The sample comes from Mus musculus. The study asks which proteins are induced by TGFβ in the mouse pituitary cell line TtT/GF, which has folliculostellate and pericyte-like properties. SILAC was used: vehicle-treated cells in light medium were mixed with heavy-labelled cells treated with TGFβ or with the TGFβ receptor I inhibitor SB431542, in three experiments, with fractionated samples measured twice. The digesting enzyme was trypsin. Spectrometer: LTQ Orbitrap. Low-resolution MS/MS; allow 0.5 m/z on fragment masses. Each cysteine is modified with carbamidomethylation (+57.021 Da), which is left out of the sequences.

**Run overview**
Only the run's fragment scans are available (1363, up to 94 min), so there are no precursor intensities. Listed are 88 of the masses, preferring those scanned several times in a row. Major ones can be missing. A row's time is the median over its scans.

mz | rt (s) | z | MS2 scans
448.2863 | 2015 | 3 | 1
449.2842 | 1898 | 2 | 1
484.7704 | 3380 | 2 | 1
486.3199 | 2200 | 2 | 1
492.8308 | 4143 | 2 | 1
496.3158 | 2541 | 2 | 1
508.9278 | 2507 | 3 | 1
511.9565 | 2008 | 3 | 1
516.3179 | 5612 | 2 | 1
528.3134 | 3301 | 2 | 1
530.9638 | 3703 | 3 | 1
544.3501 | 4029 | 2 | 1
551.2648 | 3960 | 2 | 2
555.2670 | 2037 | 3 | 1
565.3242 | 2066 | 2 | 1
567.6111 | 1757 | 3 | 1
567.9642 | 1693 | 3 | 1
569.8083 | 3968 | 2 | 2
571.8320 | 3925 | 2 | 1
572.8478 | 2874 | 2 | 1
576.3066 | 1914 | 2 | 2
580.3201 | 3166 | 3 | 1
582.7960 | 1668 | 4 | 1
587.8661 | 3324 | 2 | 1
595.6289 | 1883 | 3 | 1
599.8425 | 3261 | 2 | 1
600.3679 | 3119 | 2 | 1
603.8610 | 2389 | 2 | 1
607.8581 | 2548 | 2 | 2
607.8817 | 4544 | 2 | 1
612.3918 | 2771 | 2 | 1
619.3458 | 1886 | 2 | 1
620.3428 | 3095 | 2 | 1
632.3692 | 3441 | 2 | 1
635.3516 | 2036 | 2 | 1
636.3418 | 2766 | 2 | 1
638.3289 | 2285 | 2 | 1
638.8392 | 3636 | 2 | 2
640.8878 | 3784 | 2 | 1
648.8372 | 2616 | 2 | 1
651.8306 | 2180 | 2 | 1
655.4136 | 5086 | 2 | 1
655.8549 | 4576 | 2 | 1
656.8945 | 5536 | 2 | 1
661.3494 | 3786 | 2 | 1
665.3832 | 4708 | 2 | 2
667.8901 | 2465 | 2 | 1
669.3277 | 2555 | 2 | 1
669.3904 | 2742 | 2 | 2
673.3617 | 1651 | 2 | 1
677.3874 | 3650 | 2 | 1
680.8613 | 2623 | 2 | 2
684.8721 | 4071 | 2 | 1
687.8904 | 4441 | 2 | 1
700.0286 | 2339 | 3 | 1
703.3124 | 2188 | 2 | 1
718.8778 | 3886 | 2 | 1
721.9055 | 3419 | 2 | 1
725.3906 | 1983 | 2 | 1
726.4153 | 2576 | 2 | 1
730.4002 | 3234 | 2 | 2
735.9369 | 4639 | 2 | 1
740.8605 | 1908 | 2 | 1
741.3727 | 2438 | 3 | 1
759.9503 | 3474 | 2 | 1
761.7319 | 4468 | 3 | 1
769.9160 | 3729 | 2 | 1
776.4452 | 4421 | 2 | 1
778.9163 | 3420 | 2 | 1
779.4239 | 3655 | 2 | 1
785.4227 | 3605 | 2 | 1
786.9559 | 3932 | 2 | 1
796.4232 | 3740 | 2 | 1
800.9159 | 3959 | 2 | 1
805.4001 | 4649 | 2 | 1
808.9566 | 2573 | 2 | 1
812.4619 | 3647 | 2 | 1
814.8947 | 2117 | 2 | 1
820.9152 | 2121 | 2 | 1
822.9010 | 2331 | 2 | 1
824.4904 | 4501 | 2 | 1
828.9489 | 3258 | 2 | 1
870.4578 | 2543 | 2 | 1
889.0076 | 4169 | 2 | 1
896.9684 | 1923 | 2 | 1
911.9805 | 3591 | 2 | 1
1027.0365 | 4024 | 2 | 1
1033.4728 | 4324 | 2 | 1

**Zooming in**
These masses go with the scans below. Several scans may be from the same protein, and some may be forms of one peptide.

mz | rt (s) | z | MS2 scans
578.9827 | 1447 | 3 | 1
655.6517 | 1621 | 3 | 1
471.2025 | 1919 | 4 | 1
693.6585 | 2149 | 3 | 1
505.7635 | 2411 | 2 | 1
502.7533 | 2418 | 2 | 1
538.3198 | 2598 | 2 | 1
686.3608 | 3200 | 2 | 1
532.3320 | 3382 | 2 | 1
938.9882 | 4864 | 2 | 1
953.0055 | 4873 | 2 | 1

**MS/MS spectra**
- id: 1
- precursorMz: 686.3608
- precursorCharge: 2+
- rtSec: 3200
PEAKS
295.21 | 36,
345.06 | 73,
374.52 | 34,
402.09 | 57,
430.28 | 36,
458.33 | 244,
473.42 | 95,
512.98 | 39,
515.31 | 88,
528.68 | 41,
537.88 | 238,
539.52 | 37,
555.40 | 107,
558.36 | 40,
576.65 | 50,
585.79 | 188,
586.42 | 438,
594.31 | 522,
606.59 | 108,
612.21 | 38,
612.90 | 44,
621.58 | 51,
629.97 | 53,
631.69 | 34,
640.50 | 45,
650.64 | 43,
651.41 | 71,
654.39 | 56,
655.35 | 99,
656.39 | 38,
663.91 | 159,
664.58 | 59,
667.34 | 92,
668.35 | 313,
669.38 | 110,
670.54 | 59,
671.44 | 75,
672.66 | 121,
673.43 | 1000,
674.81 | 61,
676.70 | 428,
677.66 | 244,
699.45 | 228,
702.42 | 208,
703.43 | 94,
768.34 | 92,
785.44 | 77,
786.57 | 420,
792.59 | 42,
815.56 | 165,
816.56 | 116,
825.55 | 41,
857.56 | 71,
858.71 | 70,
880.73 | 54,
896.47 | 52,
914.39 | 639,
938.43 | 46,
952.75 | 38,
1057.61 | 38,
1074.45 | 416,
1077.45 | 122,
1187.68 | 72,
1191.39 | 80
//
What each peak is:
* 295.21 = y2
* 673.43 = y5
* 786.57 = y6
* 857.56 = y7
* 914.39 = y8
* 1074.45 = y9
* 537.88 = y9 2+
* 1187.68 = y10
* 594.31 = y10 2+
* 629.97 = y11 2+
* 515.31 = b5
* 699.45 = b7
* 1077.45 = b10
* 655.35 = y5-H2O
* 1057.61 = y9-NH3
* 430.28 = a4
* 558.36 = a6
* 671.44 = a7
* 458.33 = y3 or b4
* 586.42 = y4 or b6
* 768.34 = b8-H2O or y6-H2O
Rank 1: IAICGAISQYNR[+6.0201] (high, 99%)
Protein: Prostaglandin reductase 1 (Ptgr1, Q91YR9)

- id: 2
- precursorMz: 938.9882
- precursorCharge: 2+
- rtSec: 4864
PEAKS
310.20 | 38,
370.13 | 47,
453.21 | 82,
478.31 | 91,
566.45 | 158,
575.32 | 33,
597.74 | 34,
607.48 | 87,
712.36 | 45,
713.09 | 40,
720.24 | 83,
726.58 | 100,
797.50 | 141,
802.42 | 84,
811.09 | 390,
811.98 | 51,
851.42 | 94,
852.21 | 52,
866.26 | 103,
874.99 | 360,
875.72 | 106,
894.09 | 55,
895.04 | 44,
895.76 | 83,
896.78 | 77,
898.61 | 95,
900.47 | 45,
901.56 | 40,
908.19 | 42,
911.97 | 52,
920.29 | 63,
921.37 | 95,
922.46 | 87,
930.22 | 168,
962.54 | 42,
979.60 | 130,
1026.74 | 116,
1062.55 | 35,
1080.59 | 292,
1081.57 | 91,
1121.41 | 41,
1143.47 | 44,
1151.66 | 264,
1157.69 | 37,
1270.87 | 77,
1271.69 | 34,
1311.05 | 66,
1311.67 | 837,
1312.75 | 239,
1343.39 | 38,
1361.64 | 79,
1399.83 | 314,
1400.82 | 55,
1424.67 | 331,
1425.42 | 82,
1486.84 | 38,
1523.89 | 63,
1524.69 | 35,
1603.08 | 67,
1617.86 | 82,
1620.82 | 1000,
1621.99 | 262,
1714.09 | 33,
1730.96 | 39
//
What each peak is:
* 478.31 = y4
* 607.48 = y5
* 851.42 = y7
* 979.60 = y8
* 1080.59 = y9
* 1151.66 = y10
* 1311.67 = y11
* 1424.67 = y12
* 713.09 = y12 2+
* 1523.89 = y13
* 1620.82 = y14
* 811.09 = y14 2+
* 874.99 = y15 2+
* 453.21 = b5
* 566.45 = b6
* 726.58 = b7
* 797.50 = b8
* 898.61 = b9
* 1026.74 = b10
* 1157.69 = b11
* 1270.87 = b12
* 1399.83 = b13
* 1486.84 = b14
* 1617.86 = b15
* 962.54 = y8-NH3
* 1062.55 = y9-H2O
* 866.26 = y15-H2O 2+ or b16 2+
* 930.22 = precursor-H2O 2+
* 1081.57 = y9 13C
* 1271.69 = b12 13C
* 1312.75 = y11 13C
* 1400.82 = b13 13C
* 1621.99 = y14 13C
Rank 1: AGKPVICATQMLESMIK (high, 99%)
Protein: Pyruvate kinase PKM (Pkm, P52480)

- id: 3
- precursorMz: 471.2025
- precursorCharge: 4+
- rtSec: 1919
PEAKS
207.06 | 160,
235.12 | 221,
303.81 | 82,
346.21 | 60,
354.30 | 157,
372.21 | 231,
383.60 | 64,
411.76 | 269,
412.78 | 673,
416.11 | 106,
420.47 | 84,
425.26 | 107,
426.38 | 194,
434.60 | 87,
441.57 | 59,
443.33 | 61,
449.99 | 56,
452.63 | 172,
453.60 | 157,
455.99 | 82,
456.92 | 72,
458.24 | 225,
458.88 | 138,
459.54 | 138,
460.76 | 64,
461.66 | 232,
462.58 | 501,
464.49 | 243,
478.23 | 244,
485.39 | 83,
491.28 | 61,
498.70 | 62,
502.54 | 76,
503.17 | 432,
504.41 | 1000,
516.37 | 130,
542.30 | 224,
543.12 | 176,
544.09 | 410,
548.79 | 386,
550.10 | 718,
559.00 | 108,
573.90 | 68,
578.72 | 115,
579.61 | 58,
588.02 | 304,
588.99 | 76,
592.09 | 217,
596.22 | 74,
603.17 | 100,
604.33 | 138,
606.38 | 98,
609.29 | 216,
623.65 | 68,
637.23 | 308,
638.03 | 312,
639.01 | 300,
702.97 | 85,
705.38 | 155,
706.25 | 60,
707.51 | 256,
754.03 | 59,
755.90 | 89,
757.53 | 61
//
What each peak is:
* 478.23 = y3
* 609.29 = y4
* 485.39 = y7 2+
* 559.00 = y8 2+
* 707.51 = y10 2+
* 755.90 = y11 2+
* 504.41 = y11 3+
* 550.10 = y12 3+
* 235.12 = b2
* 372.21 = b3
* 606.38 = b5
* 303.81 = b5 2+
* 588.02 = b9 2+
* 637.23 = b10 2+
* 702.97 = b11 2+
* 207.06 = a2
Rank 1: AYHPHCFTCVMCHR[+6.0201] (high, 99%)
Protein: Lipoma-preferred partner homolog (Lpp, Q8BFW7)

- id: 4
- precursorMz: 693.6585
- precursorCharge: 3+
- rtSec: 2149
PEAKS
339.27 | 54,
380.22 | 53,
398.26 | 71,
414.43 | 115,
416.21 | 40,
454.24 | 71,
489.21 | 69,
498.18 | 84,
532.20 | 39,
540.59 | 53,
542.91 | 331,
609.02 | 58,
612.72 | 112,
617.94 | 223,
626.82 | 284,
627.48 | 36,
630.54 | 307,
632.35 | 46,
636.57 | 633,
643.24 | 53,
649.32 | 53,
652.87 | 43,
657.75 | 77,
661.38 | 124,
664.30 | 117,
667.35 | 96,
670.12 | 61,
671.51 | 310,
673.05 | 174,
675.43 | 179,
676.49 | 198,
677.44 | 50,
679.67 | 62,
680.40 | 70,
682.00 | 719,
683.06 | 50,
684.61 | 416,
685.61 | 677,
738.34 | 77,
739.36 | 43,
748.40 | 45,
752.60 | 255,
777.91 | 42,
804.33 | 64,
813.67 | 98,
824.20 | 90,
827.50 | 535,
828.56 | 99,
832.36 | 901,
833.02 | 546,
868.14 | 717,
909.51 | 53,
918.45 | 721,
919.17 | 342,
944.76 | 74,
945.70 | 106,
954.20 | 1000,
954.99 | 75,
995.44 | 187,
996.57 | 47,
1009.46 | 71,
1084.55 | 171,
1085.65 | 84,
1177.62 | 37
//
What each peak is:
* 339.27 = y3
* 454.24 = y4
* 827.50 = y7
* 414.43 = y7 2+
* 1084.55 = y9
* 542.91 = y9 2+
* 671.51 = y11 2+
* 752.60 = y12 2+
* 832.36 = y13 2+
* 868.14 = y14 2+
* 918.45 = y15 2+
* 612.72 = y15 3+
* 954.20 = y16 2+
* 636.57 = y16 3+
* 416.21 = b5
* 738.34 = b7
* 995.44 = b9
* 498.18 = b9 2+
* 626.82 = b11 2+
* 675.43 = b12 2+
* 813.67 = b14 2+
* 398.26 = b5-H2O
* 617.94 = b11-H2O 2+
* 739.36 = b7 13C
* 828.56 = y7 13C
* 996.57 = b9 13C
* 1085.65 = y9 13C
Rank 1: ATATACR[+6.0201]PCPCPYIDASR[+6.0201] (high, 99%)
Protein: Basement membrane-specific heparan sulfate proteoglycan core protein (Hspg2, Q05793)

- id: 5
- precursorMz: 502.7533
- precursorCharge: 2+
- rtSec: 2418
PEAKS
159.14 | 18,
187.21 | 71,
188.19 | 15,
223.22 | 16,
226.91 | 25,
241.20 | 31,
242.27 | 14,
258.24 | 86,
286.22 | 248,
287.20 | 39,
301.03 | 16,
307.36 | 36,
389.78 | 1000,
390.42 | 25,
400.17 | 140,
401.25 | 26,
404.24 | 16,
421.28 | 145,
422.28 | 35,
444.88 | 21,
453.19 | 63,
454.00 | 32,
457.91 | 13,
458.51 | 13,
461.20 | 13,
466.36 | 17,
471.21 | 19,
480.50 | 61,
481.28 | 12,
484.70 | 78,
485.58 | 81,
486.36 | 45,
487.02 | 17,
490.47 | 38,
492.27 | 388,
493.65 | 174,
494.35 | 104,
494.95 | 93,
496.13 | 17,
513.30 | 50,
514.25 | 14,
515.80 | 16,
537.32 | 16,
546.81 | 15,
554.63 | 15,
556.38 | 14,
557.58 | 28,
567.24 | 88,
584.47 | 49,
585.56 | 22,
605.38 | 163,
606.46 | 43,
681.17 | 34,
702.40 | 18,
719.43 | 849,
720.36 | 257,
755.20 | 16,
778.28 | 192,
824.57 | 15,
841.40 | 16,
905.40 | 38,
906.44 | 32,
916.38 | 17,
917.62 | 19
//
What each peak is:
* 421.28 = y3
* 492.27 = y4
* 605.38 = y5
* 719.43 = y6
* 905.40 = y7
* 453.19 = y7 2+
* 286.22 = b2
* 400.17 = b3
* 513.30 = b4
* 584.47 = b5
* 258.24 = a2
* 493.65 = precursor-H2O 2+
* 401.25 = b3 13C
* 422.28 = y3 13C
* 514.25 = b4 13C
* 585.56 = b5 13C
* 606.46 = y5 13C
* 720.36 = y6 13C
Rank 1: VWNLANCK (high, 99%)
Protein: Small ribosomal subunit protein RACK1 (Rack1, P68040)

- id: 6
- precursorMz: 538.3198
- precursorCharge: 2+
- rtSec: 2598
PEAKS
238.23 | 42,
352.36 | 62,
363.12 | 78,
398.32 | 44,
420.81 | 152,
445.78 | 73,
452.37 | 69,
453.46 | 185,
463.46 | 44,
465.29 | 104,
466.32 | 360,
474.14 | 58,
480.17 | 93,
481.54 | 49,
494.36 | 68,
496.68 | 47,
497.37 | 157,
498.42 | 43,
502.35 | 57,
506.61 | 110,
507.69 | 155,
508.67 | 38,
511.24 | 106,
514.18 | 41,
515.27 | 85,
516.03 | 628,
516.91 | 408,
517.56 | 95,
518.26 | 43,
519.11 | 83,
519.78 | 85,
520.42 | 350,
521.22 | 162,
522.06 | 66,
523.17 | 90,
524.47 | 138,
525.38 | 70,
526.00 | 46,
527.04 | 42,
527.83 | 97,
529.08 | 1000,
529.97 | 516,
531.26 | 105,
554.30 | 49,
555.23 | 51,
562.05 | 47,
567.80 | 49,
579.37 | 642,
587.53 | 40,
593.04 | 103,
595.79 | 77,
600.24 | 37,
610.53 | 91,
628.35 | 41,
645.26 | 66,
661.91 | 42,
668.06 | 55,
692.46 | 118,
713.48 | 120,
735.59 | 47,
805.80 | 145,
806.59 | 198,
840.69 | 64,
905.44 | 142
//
What each peak is:
* 238.23 = y2
* 352.36 = y3
* 466.32 = y4
* 579.37 = y5
* 692.46 = y6
* 806.59 = y7
* 905.44 = y8
* 453.46 = y8 2+
* 497.37 = b5
* 610.53 = b6
* 529.08 = precursor-H2O 2+
* 498.42 = b5 13C
Rank 1: VAVNILNNGR[+6.0201] (high, 99%)
Protein: Very long-chain specific acyl-CoA dehydrogenase, mitochondrial (Acadvl, P50544)

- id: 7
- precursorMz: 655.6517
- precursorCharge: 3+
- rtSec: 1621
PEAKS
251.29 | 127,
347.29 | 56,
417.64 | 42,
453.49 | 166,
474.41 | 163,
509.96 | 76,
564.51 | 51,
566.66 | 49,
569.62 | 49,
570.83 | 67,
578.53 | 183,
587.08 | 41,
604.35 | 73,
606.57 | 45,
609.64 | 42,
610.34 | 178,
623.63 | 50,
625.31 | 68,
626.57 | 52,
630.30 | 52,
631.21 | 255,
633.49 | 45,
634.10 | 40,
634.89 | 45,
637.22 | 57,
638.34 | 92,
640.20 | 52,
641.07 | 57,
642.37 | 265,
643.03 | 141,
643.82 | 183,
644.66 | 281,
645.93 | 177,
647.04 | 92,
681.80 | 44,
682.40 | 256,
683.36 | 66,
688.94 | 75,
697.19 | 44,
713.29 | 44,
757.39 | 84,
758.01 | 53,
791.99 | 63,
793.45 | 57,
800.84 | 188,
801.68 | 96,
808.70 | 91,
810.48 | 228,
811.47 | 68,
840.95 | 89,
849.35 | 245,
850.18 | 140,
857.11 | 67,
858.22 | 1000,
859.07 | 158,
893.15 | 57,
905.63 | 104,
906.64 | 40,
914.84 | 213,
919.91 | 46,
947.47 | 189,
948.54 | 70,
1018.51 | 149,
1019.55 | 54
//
What each peak is:
* 625.31 = y5
* 682.40 = y6
* 810.48 = y7
* 947.47 = y8
* 474.41 = y8 2+
* 688.94 = y12 2+
* 757.39 = y13 2+
* 858.22 = y15 2+
* 914.84 = y16 2+
* 610.34 = y16 3+
* 251.29 = b2
* 453.49 = b8 2+
* 1018.51 = b9
* 509.96 = b9 2+
* 578.53 = b10 2+
* 642.37 = b11 2+
* 893.15 = b16 2+
* 793.45 = y7-NH3
* 347.29 = b3-H2O
* 800.84 = y14 2+ or b14 2+
* 905.63 = y16-H2O 2+ or b8
* 683.36 = y6 13C
* 811.47 = y7 13C
* 948.54 = y8 13C
* 1019.55 = b9 13C
Rank 1: HLNSHMNALHQGMQANR[+6.0201] (high, 99%)
Protein: Glucose-6-phosphate 1-dehydrogenase X (G6pdx, Q00612)

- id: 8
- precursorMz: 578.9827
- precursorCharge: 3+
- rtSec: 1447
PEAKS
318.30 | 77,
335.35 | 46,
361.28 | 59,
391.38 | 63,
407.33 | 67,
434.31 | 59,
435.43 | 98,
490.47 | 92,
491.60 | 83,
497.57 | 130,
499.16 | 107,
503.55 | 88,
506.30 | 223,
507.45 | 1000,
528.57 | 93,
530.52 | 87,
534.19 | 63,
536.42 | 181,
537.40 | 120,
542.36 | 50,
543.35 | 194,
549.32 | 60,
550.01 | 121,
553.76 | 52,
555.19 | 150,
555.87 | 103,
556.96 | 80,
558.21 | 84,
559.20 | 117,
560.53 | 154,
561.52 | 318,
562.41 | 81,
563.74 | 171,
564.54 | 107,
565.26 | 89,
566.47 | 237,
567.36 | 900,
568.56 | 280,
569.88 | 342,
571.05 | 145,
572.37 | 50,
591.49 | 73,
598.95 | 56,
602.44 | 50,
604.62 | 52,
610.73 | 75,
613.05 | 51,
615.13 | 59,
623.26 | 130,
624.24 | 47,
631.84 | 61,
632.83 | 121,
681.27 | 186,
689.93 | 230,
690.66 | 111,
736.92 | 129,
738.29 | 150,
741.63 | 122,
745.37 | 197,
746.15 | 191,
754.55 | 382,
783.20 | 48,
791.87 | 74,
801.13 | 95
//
What each peak is:
* 391.38 = y3
* 591.49 = y5
* 738.29 = y6
* 604.62 = y10 2+
* 632.83 = y11 2+
* 689.93 = y12 2+
* 754.55 = y13 2+
* 623.26 = b12 2+
* 741.63 = b14 2+
* 791.87 = b15 2+
* 490.47 = y4 or b10-H2O 2+
Rank 1: AGVENGK[+6.0201]PTHFTVHTK[+6.0201] (high, 99%)
Protein: Filamin-B (Flnb, Q80X90)

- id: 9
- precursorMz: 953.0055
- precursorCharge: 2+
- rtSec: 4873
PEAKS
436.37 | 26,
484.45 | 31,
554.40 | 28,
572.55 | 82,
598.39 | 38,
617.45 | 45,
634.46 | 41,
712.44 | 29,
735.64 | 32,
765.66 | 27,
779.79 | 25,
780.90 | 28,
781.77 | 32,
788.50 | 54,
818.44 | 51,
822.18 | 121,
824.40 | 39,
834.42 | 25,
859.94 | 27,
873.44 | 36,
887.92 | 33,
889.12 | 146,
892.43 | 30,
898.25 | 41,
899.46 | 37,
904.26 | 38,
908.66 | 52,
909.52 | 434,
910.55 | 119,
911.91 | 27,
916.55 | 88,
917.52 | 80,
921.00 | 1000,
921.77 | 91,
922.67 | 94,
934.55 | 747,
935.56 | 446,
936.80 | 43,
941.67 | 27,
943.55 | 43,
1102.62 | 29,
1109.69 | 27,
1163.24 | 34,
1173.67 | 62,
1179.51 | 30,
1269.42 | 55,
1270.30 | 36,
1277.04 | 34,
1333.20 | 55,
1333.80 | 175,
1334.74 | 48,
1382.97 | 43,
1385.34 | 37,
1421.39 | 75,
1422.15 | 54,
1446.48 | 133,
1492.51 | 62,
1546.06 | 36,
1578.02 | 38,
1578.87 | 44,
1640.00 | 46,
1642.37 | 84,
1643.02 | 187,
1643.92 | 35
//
What each peak is:
* 484.45 = y4
* 873.44 = y7
* 1102.62 = y9
* 1173.67 = y10
* 1333.80 = y11
* 1446.48 = y12
* 1643.02 = y14
* 822.18 = y14 2+
* 889.12 = y15 2+
* 572.55 = b6
* 1179.51 = b11
* 1640.00 = b15
* 554.40 = b6-H2O
* 1334.74 = y11 13C
* 1643.92 = y14 13C
Rank 1: AGK[+6.0201]PVICATQM[+15.9949]LESMIK[+6.0201] (high, 98%)
Protein: Pyruvate kinase PKM (Pkm, P52480)

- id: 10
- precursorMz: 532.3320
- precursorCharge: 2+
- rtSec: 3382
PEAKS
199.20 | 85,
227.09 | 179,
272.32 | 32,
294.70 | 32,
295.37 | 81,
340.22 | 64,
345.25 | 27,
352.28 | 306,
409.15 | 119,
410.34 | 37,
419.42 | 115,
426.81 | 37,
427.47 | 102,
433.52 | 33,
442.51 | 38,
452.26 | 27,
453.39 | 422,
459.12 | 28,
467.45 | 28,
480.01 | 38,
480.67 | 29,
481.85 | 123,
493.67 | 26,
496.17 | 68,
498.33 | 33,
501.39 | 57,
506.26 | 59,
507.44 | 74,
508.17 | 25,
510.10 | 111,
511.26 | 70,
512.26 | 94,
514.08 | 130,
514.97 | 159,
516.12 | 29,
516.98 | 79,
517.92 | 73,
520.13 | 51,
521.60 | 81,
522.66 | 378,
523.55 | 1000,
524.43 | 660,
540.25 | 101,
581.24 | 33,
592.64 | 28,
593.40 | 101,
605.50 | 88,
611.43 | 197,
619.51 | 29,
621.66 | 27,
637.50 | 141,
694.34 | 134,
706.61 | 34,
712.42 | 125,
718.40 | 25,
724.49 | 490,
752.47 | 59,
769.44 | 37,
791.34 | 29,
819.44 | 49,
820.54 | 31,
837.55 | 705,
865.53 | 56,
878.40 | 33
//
What each peak is:
* 295.37 = y2
* 352.28 = y3
* 453.39 = y4
* 637.50 = y6
* 724.49 = y7
* 837.55 = y8
* 419.42 = y8 2+
* 227.09 = b2
* 340.22 = b3
* 427.47 = b4
* 540.25 = b5
* 611.43 = b6
* 712.42 = b7
* 769.44 = b8
* 506.26 = y5-H2O
* 619.51 = y6-H2O
* 706.61 = y7-H2O
* 593.40 = b6-H2O
* 865.53 = b9-H2O
* 199.20 = a2
* 523.55 = precursor-H2O 2+
Rank 1: ILISLATGNR[+6.0201] (high, 99%)
Protein: Annexin A6 (Anxa6, P14824)

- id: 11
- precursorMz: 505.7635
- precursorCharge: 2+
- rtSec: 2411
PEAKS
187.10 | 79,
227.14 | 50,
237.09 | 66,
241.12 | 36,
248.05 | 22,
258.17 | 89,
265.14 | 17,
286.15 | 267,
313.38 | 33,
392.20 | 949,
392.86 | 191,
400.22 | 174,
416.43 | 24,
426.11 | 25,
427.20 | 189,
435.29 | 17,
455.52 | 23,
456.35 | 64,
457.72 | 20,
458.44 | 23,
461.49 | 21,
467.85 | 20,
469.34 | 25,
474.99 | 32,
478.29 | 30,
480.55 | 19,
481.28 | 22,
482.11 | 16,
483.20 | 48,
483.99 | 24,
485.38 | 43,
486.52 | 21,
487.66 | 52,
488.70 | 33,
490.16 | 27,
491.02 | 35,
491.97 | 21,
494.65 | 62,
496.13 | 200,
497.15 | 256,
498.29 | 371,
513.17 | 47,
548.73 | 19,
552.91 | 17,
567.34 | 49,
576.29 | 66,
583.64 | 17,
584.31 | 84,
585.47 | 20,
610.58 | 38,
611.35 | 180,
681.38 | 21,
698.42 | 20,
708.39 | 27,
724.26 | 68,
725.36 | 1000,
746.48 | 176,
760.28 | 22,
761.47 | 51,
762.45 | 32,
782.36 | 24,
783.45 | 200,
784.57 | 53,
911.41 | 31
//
Against scan 5, the neutral mass is about 6.02 Da heavier. The peaks in common include that scan's b2, b3 and b5. Moved by the same mass: that scan's y3 to 427.20, y4 to 498.29, y5 to 611.35, y6 to 725.36, y7 to 911.41.
What each peak is:
* 427.20 = y3
* 498.29 = y4
* 611.35 = y5
* 725.36 = y6
* 911.41 = y7
* 286.15 = b2
* 400.22 = b3
* 584.31 = b5
* 698.42 = b6
* 481.28 = y4-NH3
* 708.39 = y6-NH3
* 567.34 = b5-NH3
* 681.38 = b6-NH3
* 258.17 = a2
* 585.47 = b5 13C
Rank 1: VWNLANCK[+6.0201] (high, 99%)
Protein: Small ribosomal subunit protein RACK1 (Rack1, P68040)

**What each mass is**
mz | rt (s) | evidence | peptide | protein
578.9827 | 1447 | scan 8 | AGVENGK[+6.0201]PTHFTVHTK[+6.0201] | Flnb
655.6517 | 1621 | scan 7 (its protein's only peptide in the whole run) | HLNSHMNALHQGMQANR[+6.0201] | G6pdx (rests on one peptide)
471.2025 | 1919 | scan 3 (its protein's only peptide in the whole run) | AYHPHCFTCVMCHR[+6.0201] | Lpp (rests on one peptide)
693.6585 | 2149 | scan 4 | ATATACR[+6.0201]PCPCPYIDASR[+6.0201] | Hspg2
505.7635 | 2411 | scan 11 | VWNLANCK[+6.0201] | Rack1
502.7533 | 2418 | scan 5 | VWNLANCK | Rack1
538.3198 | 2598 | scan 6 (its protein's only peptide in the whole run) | VAVNILNNGR[+6.0201] | Acadvl (rests on one peptide)
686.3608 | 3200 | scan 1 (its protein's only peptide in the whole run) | IAICGAISQYNR[+6.0201] | Ptgr1 (rests on one peptide)
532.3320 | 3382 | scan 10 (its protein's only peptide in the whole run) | ILISLATGNR[+6.0201] | Anxa6 (rests on one peptide)
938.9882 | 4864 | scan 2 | AGKPVICATQMLESMIK | Pkm
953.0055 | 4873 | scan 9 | AGK[+6.0201]PVICATQM[+15.9949]LESMIK[+6.0201] | Pkm